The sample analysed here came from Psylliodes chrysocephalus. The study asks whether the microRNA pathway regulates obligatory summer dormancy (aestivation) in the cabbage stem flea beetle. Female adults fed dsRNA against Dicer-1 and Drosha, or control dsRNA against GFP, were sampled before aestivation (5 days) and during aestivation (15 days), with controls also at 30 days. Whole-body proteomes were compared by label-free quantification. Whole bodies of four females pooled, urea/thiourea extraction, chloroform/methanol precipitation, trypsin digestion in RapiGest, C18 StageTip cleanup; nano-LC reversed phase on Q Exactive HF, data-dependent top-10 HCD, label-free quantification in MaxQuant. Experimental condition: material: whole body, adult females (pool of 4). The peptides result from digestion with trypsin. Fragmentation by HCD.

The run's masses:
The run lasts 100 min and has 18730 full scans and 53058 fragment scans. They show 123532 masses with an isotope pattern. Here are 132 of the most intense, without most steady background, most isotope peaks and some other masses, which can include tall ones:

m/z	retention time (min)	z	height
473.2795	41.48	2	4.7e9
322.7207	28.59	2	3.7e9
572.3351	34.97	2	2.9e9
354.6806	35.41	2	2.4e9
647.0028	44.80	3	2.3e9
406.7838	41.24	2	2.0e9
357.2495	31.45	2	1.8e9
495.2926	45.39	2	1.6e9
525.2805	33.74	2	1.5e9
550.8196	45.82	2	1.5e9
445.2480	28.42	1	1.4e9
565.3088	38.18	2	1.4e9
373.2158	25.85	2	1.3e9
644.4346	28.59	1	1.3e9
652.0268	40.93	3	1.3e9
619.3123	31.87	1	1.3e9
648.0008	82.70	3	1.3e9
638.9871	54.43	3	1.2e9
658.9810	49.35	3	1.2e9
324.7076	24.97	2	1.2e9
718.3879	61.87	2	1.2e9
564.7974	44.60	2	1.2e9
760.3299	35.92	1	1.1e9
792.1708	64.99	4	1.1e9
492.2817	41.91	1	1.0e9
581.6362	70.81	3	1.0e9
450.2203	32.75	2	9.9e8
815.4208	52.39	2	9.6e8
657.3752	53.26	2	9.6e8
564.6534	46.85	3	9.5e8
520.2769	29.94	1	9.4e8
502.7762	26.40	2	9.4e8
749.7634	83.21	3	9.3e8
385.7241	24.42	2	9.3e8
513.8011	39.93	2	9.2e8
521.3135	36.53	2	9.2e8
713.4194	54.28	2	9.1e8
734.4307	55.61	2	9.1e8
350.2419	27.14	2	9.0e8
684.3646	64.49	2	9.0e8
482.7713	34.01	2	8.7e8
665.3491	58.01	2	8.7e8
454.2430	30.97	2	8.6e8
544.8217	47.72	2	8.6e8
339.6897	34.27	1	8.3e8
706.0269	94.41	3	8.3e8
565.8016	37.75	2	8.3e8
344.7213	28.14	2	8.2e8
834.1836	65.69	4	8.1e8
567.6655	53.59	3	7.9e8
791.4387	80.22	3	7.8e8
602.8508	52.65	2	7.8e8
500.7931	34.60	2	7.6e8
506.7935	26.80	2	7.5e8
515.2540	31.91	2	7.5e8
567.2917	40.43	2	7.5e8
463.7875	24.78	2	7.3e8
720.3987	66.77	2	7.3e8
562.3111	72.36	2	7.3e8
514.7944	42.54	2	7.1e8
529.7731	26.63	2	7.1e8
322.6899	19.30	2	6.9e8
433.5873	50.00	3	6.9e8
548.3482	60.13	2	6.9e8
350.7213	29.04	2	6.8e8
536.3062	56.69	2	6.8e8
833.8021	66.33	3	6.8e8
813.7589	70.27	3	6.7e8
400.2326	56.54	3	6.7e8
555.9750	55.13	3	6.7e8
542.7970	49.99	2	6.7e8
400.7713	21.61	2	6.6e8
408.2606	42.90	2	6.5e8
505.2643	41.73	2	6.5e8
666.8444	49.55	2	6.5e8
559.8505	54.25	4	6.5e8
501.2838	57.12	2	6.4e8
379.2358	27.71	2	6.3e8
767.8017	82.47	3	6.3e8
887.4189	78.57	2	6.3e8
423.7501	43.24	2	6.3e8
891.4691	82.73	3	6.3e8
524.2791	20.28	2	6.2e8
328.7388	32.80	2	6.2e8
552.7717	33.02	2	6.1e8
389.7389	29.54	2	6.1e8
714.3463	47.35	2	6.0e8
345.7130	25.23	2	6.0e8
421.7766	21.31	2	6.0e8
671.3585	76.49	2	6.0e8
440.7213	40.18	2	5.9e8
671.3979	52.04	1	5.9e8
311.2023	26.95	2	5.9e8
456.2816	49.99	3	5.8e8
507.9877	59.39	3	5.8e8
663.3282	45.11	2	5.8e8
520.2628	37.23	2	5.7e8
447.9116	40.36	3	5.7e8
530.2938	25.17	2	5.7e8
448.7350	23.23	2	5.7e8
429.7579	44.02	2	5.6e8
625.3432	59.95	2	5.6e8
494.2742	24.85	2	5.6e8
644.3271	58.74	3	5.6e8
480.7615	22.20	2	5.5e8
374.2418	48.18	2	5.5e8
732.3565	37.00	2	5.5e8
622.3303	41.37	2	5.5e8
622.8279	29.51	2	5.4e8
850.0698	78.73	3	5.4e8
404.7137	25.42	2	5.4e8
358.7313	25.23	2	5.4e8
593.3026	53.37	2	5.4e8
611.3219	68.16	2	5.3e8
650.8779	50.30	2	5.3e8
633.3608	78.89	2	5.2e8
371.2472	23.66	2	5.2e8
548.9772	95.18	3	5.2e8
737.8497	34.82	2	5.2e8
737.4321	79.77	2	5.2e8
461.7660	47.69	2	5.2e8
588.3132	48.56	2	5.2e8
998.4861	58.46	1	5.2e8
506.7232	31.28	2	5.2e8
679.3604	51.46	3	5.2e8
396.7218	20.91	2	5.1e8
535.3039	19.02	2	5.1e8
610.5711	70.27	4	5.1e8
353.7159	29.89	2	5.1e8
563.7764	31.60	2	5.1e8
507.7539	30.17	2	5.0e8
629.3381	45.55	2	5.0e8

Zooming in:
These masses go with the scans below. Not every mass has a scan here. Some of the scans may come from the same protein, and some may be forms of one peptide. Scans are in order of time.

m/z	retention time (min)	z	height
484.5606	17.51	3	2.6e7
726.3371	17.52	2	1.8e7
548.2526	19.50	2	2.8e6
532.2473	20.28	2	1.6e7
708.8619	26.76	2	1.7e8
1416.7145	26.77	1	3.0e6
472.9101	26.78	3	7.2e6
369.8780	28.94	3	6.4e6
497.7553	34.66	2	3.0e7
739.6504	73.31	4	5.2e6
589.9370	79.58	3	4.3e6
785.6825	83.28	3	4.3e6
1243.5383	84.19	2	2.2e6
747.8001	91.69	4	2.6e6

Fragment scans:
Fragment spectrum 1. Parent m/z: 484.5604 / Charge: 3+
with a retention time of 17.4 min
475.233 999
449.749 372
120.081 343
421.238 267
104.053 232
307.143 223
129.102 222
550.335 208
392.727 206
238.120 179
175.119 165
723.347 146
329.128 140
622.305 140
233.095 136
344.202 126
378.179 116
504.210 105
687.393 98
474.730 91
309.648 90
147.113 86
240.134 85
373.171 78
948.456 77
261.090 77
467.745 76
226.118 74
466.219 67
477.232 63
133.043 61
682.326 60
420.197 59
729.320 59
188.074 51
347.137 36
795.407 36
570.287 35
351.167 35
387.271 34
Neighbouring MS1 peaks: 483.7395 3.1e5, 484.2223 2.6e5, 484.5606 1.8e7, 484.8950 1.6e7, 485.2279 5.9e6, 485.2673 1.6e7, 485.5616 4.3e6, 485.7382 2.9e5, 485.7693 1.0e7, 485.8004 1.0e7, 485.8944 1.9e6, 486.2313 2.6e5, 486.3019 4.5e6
Peptide call: MEKDPQTFPAC[Carbamidomethyl]K (very high, 99%)
From: Uncharacterized protein (PSYICH_LOCUS2983, A0A9P0CMK9)
Ions assigned:
475.233 999 y4
449.749 372 unknown
120.081 343 imm(F)
421.238 267 unknown
104.053 232 imm(M)
307.143 223 y2
129.102 222 y1-H2O
550.335 208 unknown
392.727 206 unknown
238.120 179 y4^2
175.119 165 unknown
723.347 146 y6
329.128 140 int(PAC[Carbamidomethyl])
622.305 140 y5
233.095 136 a2
344.202 126 unknown
378.179 116 y3
504.210 105 b4
687.393 98 unknown
474.730 91 y8^2
309.648 90 unknown
147.113 86 y1
240.134 85 unknown
373.171 78 int(EKD)
948.456 77 y8
261.090 77 b2
467.745 76 unknown
226.118 74 int(PQ)
466.219 67 y8-NH3^2
477.232 63 unknown
133.043 61 imm(C(cam))
682.326 60 unknown
420.197 59 unknown
729.320 59 b6
188.074 51 unknown
347.137 36 unknown
795.407 36 unknown
570.287 35 unknown
351.167 35 unknown
387.271 34 unknown

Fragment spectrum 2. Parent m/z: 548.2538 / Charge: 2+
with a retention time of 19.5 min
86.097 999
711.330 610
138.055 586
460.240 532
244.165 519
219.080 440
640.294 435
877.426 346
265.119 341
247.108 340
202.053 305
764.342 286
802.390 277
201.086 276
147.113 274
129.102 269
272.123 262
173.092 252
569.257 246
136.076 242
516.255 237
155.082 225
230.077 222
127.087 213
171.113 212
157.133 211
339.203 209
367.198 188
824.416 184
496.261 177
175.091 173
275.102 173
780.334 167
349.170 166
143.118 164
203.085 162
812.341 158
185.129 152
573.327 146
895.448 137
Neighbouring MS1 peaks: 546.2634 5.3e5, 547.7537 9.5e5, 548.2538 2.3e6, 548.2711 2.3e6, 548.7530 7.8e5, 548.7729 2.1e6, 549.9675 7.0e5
Peptide call: AM[Oxidation]IC[Carbamidomethyl]QTMPK (very high, 99%)
From: Uncharacterized protein (PSYICH_LOCUS2983, A0A9P0CMK9)
Ions assigned:
86.097 999 imm(L/I)
711.330 610 unknown
138.055 586 unknown
460.240 532 unknown
244.165 519 y2
219.080 440 b2
640.294 435 unknown
877.426 346 y7
265.119 341 unknown
247.108 340 unknown
202.053 305 unknown
764.342 286 y6
802.390 277 unknown
201.086 276 unknown
147.113 274 y1
129.102 269 y1-H2O
272.123 262 unknown
173.092 252 unknown
569.257 246 unknown
136.076 242 unknown
516.255 237 p-CH4SO^2
155.082 225 b2-CH4SO
230.077 222 unknown
127.087 213 unknown
171.113 212 unknown
157.133 211 unknown
339.203 209 unknown
367.198 188 unknown
824.416 184 unknown
496.261 177 unknown
175.091 173 unknown
275.102 173 unknown
780.334 167 unknown
349.170 166 unknown
143.118 164 unknown
203.085 162 unknown
812.341 158 unknown
185.129 152 unknown
573.327 146 unknown
895.448 137 unknown
Likely also present: EAALAAGYSDK, 2+, precursor 548.27. Ions: b2 201.086, b3 272.123, y3 349.170, y5 569.257, y6 640.294, y7 711.330, y8 824.416, y9 895.448

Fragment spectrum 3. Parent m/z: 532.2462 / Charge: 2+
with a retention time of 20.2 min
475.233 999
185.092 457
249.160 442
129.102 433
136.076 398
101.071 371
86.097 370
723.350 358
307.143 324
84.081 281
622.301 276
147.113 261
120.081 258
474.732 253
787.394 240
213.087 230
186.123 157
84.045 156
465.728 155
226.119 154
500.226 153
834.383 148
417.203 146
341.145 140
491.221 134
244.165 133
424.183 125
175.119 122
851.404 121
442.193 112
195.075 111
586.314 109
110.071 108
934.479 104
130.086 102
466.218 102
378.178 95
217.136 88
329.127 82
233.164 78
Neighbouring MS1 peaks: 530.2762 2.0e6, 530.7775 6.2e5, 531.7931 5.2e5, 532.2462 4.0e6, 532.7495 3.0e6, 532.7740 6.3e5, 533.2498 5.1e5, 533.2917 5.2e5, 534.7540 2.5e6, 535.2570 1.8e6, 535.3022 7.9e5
Compared with scan 1, this peptide measures about 388.18 Da lighter. Recurring here: that scan's y1, y2, y3, y4, y5, y6 and y8^2. Shifted by that mass: that scan's b6 to 341.145 (b3 here).
Peptide call: DPQTFPAC[Carbamidomethyl]K (very high, 99%)
From: Uncharacterized protein (PSYICH_LOCUS2983, A0A9P0CMK9)
Ions assigned:
475.233 999 y4
185.092 457 a2
249.160 442 unknown
129.102 433 y1-H2O
136.076 398 unknown
101.071 371 imm(Q)
86.097 370 unknown
723.350 358 y6
307.143 324 y2
84.081 281 imm(K-NH3)
622.301 276 y5
147.113 261 y1
120.081 258 imm(F)
474.732 253 y8^2
787.394 240 unknown
213.087 230 b2
186.123 157 unknown
84.045 156 imm(Q-NH3)
465.728 155 y8-H2O^2
226.119 154 int(PQ)
500.226 153 unknown
834.383 148 y7-NH3
417.203 146 y7-H2O^2
341.145 140 b3
491.221 134 unknown
244.165 133 unknown
424.183 125 b4-H2O
175.119 122 unknown
851.404 121 y7
442.193 112 b4
195.075 111 b2-H2O
586.314 109 unknown
110.071 108 unknown
934.479 104 unknown
130.086 102 y1-NH3
466.218 102 y8-NH3^2
378.178 95 y3
217.136 88 unknown
329.127 82 int(PAC[Carbamidomethyl])
233.164 78 unknown

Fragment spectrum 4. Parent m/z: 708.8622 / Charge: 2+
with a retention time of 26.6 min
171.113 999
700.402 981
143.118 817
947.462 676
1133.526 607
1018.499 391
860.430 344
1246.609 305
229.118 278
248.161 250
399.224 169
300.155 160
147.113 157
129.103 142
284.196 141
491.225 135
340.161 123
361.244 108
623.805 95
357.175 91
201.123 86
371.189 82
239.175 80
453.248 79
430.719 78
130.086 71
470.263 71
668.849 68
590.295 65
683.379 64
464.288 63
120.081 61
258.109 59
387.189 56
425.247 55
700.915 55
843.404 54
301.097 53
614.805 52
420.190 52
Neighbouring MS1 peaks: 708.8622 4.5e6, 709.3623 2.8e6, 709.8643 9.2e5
Peptide call: AVLDASC[Carbamidomethyl]PNQITK (very high, 99%)
From: Uncharacterized protein (PSYICH_LOCUS2983, A0A9P0CMK9)
Ions assigned:
171.113 999 b2
700.402 981 y6
143.118 817 a2
947.462 676 y8
1133.526 607 y10
1018.499 391 y9
860.430 344 y7
1246.609 305 y11
229.118 278 int(LD)
248.161 250 y2
399.224 169 b4
300.155 160 int(LDA)
147.113 157 y1
129.103 142 y1-H2O
284.196 141 b3
491.225 135 unknown
340.161 123 int(PNQ)
361.244 108 y3
623.805 95 y11^2
357.175 91 unknown
201.123 86 int(LD-CO)
371.189 82 unknown
239.175 80 unknown
453.248 79 int(PNQI)
430.719 78 y7^2
130.086 71 y1-NH3
470.263 71 b5
668.849 68 unknown
590.295 65 unknown
683.379 64 y6-NH3
464.288 63 unknown
120.081 61 unknown
258.109 59 unknown
387.189 56 int(LDAS)
425.247 55 unknown
700.915 55 unknown
843.404 54 y7-NH3
301.097 53 unknown
614.805 52 y11-H2O^2
420.190 52 unknown

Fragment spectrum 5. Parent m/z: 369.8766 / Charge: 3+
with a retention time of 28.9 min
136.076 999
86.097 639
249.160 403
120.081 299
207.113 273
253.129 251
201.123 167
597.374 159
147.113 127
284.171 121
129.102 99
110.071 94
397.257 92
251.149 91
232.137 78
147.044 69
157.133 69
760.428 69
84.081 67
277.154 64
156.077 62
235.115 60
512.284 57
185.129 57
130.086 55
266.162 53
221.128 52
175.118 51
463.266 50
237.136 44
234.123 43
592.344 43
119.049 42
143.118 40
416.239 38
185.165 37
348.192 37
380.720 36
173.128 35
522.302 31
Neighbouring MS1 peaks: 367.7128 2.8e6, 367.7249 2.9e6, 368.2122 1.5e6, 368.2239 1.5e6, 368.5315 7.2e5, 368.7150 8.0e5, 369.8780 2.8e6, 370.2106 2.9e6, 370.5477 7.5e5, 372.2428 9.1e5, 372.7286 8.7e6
Peptide call: YIAYSILHK (very high, 99%)
From: Glutathione S-transferase (PSYICH_LOCUS8846, A0A9P0GFW6)
Ions assigned:
136.076 999 imm(Y)
86.097 639 imm(L/I)
249.160 403 a2
120.081 299 unknown
207.113 273 unknown
253.129 251 unknown
201.123 167 int(SI)
597.374 159 y5
147.113 127 y1
284.171 121 y2
129.102 99 y1-H2O
110.071 94 imm(H)
397.257 92 y3
251.149 91 int(LH)
232.137 78 unknown
147.044 69 unknown
157.133 69 int(IA-CO)
760.428 69 y6
84.081 67 imm(K-NH3)
277.154 64 b2
156.077 62 unknown
235.115 60 unknown
512.284 57 unknown
185.129 57 int(IA)
130.086 55 y1-NH3
266.162 53 y2-H2O
221.128 52 unknown
175.118 51 unknown
463.266 50 unknown
237.136 44 unknown
234.123 43 unknown
592.344 43 unknown
119.049 42 unknown
143.118 40 unknown
416.239 38 y7^2
185.165 37 unknown
348.192 37 b3
380.720 36 y6^2
173.128 35 int(SI-CO)
522.302 31 unknown

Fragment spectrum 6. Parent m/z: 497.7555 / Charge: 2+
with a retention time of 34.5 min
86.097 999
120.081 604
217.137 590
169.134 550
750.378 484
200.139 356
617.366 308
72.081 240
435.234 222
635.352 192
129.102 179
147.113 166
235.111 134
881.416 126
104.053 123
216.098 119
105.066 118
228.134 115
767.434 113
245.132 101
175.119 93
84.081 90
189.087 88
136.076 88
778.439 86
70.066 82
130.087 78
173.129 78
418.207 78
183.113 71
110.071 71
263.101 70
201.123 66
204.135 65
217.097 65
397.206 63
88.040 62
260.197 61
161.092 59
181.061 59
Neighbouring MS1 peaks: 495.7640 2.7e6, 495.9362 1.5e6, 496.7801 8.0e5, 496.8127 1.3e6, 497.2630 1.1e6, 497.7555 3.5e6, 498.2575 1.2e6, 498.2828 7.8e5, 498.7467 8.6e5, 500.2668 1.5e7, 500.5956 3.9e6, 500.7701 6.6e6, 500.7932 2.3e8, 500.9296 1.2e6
Peptide call: LMDSLPYR (very high, 99%)
From: Glutathione S-transferase (PSYICH_LOCUS8846, A0A9P0GFW6)
Ions assigned:
86.097 999 imm(L/I)
120.081 604 unknown
217.137 590 a2
169.134 550 unknown
750.378 484 y6
200.139 356 unknown
617.366 308 unknown
72.081 240 unknown
435.234 222 y3
635.352 192 y5
129.102 179 unknown
147.113 166 unknown
235.111 134 unknown
881.416 126 y7
104.053 123 imm(M)
216.098 119 unknown
105.066 118 unknown
228.134 115 unknown
767.434 113 unknown
245.132 101 b2
175.119 93 y1
84.081 90 unknown
189.087 88 unknown
136.076 88 imm(Y)
778.439 86 unknown
70.066 82 imm(P)
130.087 78 unknown
173.129 78 int(SL-CO)
418.207 78 y3-NH3
183.113 71 int(SL-H2O)
110.071 71 unknown
263.101 70 unknown
201.123 66 int(SL)
204.135 65 unknown
217.097 65 unknown
397.206 63 unknown
88.040 62 imm(D)
260.197 61 unknown
161.092 59 unknown
181.061 59 unknown

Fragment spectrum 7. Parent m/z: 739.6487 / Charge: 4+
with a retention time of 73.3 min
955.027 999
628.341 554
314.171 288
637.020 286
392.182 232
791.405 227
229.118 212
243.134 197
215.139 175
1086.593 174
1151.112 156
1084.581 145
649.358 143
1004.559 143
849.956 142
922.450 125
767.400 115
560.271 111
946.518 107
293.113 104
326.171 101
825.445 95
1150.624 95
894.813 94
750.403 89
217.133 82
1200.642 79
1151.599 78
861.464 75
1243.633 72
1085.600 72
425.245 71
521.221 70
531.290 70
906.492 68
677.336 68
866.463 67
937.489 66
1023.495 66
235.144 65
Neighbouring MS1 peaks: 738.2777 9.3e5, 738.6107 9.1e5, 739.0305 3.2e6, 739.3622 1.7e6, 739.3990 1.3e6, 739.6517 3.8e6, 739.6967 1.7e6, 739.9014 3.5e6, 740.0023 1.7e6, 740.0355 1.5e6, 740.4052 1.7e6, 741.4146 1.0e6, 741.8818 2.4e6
Peptide call: ALEIEVEYVPIDVLKNEHLTPEYLK via the M+1 peak (high, 90%)
From: Glutathione S-transferase (PSYICH_LOCUS8846, A0A9P0GFW6)
Ions assigned:
955.027 999 y16^2
628.341 554 unknown
314.171 288 b3
637.020 286 y16^3
392.182 232 int(VEY)
791.405 227 unknown
229.118 212 int(EV)
243.134 197 int(LE)
215.139 175 int(LT)
1086.593 174 unknown
1151.112 156 unknown
1084.581 145 unknown
649.358 143 y5
1004.559 143 y17^2
849.956 142 y14^2
922.450 125 unknown
767.400 115 unknown
560.271 111 unknown
946.518 107 y16-NH3^2
293.113 104 int(EY)
326.171 101 int(PID)
825.445 95 unknown
1150.624 95 unknown
894.813 94 unknown
750.403 89 y6
217.133 82 unknown
1200.642 79 unknown
1151.599 78 unknown
861.464 75 unknown
1243.633 72 y10
1085.600 72 unknown
425.245 71 unknown
521.221 70 int(EVEY)
531.290 70 unknown
906.492 68 y15^2
677.336 68 unknown
866.463 67 unknown
937.489 66 unknown
1023.495 66 unknown
235.144 65 unknown

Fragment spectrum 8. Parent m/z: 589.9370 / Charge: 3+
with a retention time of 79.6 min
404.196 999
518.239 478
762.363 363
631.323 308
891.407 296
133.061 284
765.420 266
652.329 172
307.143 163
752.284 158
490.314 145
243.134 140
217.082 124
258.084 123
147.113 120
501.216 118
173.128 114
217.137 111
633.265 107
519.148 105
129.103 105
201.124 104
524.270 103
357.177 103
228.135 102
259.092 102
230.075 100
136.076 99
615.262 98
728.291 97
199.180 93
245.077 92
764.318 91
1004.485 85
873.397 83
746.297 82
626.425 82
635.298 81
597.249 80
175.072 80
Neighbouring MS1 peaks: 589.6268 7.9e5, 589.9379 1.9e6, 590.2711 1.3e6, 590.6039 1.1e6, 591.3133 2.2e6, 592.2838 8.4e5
Peptide call: SSTVEEMLEMLNPC[Carbamidomethyl]K (very high, 99%)
From: Uncharacterized protein (PSYICH_LOCUS2983, A0A9P0CMK9)
Ions assigned:
404.196 999 y3
518.239 478 y4
762.363 363 y6
631.323 308 y5
891.407 296 y7
133.061 284 unknown
765.420 266 unknown
652.329 172 unknown
307.143 163 y2
752.284 158 unknown
490.314 145 unknown
243.134 140 int(LE)
217.082 124 unknown
258.084 123 unknown
147.113 120 y1
501.216 118 y4-NH3
173.128 114 int(TV-CO)
217.137 111 unknown
633.265 107 unknown
519.148 105 unknown
129.103 105 y1-H2O
201.124 104 int(TV)
524.270 103 unknown
357.177 103 b4-H2O
228.135 102 int(LN)
259.092 102 int(EE)
230.075 100 unknown
136.076 99 unknown
615.262 98 b6-H2O
728.291 97 unknown
199.180 93 unknown
245.077 92 unknown
764.318 91 b7
1004.485 85 y8
873.397 83 y7-H2O
746.297 82 b7-H2O
626.425 82 unknown
635.298 81 unknown
597.249 80 unknown
175.072 80 b2

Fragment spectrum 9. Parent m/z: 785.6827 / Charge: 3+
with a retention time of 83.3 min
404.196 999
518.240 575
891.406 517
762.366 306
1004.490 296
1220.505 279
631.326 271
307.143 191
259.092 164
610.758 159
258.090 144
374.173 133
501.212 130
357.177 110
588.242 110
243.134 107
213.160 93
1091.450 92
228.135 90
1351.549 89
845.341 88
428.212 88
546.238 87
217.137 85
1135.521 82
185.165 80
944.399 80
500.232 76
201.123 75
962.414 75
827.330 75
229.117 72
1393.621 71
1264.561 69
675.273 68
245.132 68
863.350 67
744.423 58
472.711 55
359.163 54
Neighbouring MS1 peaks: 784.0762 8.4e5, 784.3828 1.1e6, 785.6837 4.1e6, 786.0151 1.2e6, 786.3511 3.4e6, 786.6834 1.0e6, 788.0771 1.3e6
Against scan 8, the neutral mass is about 587.24 Da heavier. Recurring here: that scan's y2, y3, y4, y5, y6, y7 and y8. Shifted by that mass: that scan's b7 to 1351.549 (b12 here).
Peptide call: IDQAC[Carbamidomethyl]SSTVEEMLEMLNPC[Carbamidomethyl]K (very high, 99%)
From: Uncharacterized protein (PSYICH_LOCUS2983, A0A9P0CMK9)
Ions assigned:
404.196 999 y3
518.240 575 y4
891.406 517 y7
762.366 306 y6
1004.490 296 y8
1220.505 279 b11
631.326 271 y5
307.143 191 y2
259.092 164 int(EE)
610.758 159 unknown
258.090 144 int(PC[Carbamidomethyl])
374.173 133 int(EML)
501.212 130 y4-NH3
357.177 110 b3
588.242 110 b5
243.134 107 int(LE)
213.160 93 unknown
1091.450 92 b10
228.135 90 int(LN)
1351.549 89 b12
845.341 88 b8-H2O
428.212 88 b4
546.238 87 unknown
217.137 85 int(ML-CO)
1135.521 82 y9
185.165 80 unknown
944.399 80 b9-H2O
500.232 76 unknown
201.123 75 a2
962.414 75 b9
827.330 75 unknown
229.117 72 b2
1393.621 71 y11
1264.561 69 y10
675.273 68 b6
245.132 68 int(ML)
863.350 67 b8
744.423 58 unknown
472.711 55 unknown
359.163 54 unknown

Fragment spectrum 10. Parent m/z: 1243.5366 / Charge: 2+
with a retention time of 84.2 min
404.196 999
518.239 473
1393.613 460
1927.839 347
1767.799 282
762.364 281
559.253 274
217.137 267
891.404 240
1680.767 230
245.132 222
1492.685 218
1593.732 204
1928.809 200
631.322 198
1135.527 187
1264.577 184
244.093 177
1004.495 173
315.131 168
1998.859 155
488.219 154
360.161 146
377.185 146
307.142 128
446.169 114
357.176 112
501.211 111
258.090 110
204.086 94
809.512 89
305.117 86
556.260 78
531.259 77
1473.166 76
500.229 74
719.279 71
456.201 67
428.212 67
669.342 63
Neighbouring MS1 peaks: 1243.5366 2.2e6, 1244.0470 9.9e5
Against scan 9, the neutral mass is about 131.03 Da heavier. The peaks in common include scan 9's y4, y5, y6, y7, y8, y9, y10 and y11. Shifted by that mass: scan 9's b3 to 488.219 (b4 here), b4 to 559.253 (b5 here), b5 to 719.279 (b6 here).
Peptide call: MIDQAC[Carbamidomethyl]SSTVEEMLEMLNPC[Carbamidomethyl]K (very high, 99%)
From: Uncharacterized protein (PSYICH_LOCUS2983, A0A9P0CMK9)
Ions assigned:
404.196 999 y3
518.239 473 y4
1393.613 460 y11
1927.839 347 y16
1767.799 282 y15
762.364 281 y6
559.253 274 b5
217.137 267 a2
891.404 240 y7
1680.767 230 y14
245.132 222 b2
1492.685 218 y12
1593.732 204 y13
1928.809 200 unknown
631.322 198 y5
1135.527 187 y9
1264.577 184 y10
244.093 177 int(DQ)
1004.495 173 y8
315.131 168 int(DQA)
1998.859 155 y17
488.219 154 b4
360.161 146 b3
377.185 146 unknown
307.142 128 y2
446.169 114 unknown
357.176 112 int(IDQ)
501.211 111 y4-NH3
258.090 110 int(PC[Carbamidomethyl])
204.086 94 unknown
809.512 89 unknown
305.117 86 unknown
556.260 78 unknown
531.259 77 a5
1473.166 76 unknown
500.229 74 y4-H2O
719.279 71 b6
456.201 67 unknown
428.212 67 int(IDQA)
669.342 63 unknown

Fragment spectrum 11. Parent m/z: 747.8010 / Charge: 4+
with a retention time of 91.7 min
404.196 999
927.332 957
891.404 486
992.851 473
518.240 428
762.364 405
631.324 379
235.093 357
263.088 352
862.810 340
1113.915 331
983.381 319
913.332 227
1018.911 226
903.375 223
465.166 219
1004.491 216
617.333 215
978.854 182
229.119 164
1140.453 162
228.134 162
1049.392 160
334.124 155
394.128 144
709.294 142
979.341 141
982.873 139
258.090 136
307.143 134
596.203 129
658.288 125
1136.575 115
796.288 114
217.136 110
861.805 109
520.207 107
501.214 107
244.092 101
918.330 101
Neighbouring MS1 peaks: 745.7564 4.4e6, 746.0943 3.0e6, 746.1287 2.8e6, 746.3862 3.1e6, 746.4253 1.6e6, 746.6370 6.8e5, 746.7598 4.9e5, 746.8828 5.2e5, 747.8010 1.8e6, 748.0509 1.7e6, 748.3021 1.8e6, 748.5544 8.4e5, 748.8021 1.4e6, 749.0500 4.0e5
Relative to scan 10, the neutral mass is about 502.12 Da heavier. Recurring here: that scan's y2, y3, y4, y5, y6, y7 and y8.
Peptide call: MMMAMIDQAC[Carbamidomethyl]SSTVEEMLEMLNPC[Carbamidomethyl]K plus a calcium ion in place of two protons (+37.947 Da), site not determined (high, 90%)
From: Uncharacterized protein (PSYICH_LOCUS2983, A0A9P0CMK9)
Ions assigned:
404.196 999 y3
927.332 957 unknown
891.404 486 y7
992.851 473 unknown
518.240 428 y4
762.364 405 y6
631.324 379 y5
235.093 357 a2
263.088 352 b2
862.810 340 unknown
1113.915 331 unknown
983.381 319 unknown
913.332 227 unknown
1018.911 226 y17^2
903.375 223 y15^2
465.166 219 b4
1004.491 216 y8
617.333 215 unknown
978.854 182 unknown
229.119 164 int(ID)
1140.453 162 y19^2
228.134 162 int(LN)
1049.392 160 unknown
334.124 155 int(MMA)
394.128 144 b3
709.294 142 b6
979.341 141 unknown
982.873 139 unknown
258.090 136 int(PC[Carbamidomethyl])
307.143 134 y2
596.203 129 b5
658.288 125 unknown
1136.575 115 unknown
796.288 114 unknown
217.136 110 unknown
861.805 109 unknown
520.207 107 unknown
501.214 107 y4-NH3
244.092 101 int(DQ)
918.330 101 unknown

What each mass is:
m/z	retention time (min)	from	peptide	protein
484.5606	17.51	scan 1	MEKDPQTFPAC[Carbamidomethyl]K	Uncharacterized protein (A0A9P0CMK9)
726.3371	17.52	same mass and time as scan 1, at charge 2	MEKDPQTFPAC[Carbamidomethyl]K	Uncharacterized protein (A0A9P0CMK9)
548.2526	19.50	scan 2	AM[Oxidation]IC[Carbamidomethyl]QTMPK	Uncharacterized protein (A0A9P0CMK9)
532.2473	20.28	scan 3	DPQTFPAC[Carbamidomethyl]K	Uncharacterized protein (A0A9P0CMK9)
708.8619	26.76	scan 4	AVLDASC[Carbamidomethyl]PNQITK	Uncharacterized protein (A0A9P0CMK9)
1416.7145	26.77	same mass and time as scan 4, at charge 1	AVLDASC[Carbamidomethyl]PNQITK	Uncharacterized protein (A0A9P0CMK9)
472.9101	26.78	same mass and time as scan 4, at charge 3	AVLDASC[Carbamidomethyl]PNQITK	Uncharacterized protein (A0A9P0CMK9)
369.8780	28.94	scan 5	YIAYSILHK	Glutathione S-transferase (A0A9P0GFW6)
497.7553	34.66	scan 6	LMDSLPYR	Glutathione S-transferase (A0A9P0GFW6)
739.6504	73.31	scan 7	ALEIEVEYVPIDVLKNEHLTPEYLK via the M+1 peak	Glutathione S-transferase (A0A9P0GFW6)
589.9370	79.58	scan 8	SSTVEEMLEMLNPC[Carbamidomethyl]K	Uncharacterized protein (A0A9P0CMK9)
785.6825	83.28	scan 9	IDQAC[Carbamidomethyl]SSTVEEMLEMLNPC[Carbamidomethyl]K	Uncharacterized protein (A0A9P0CMK9)
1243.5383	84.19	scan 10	MIDQAC[Carbamidomethyl]SSTVEEMLEMLNPC[Carbamidomethyl]K	Uncharacterized protein (A0A9P0CMK9)
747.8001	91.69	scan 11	MMMAMIDQAC[Carbamidomethyl]SSTVEEMLEMLNPC[Carbamidomethyl]K and a calcium ion in place of two protons (+37.947 Da), position not fixed by the fragments	Uncharacterized protein (A0A9P0CMK9)

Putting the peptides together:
- Scans 1, 2, 3, 4, 8, 9, 10 and 11: 8 peptides of Uncharacterized protein (PSYICH_LOCUS2983, A0A9P0CMK9). These scans cover residues 126-162, 179-187 and 194-206 of its 230 residues.
- Scans 5, 6 and 7: 3 peptides of Glutathione S-transferase (PSYICH_LOCUS8846, A0A9P0GFW6). These scans cover residues 23-47, 112-120 and 189-196 of its 216 residues.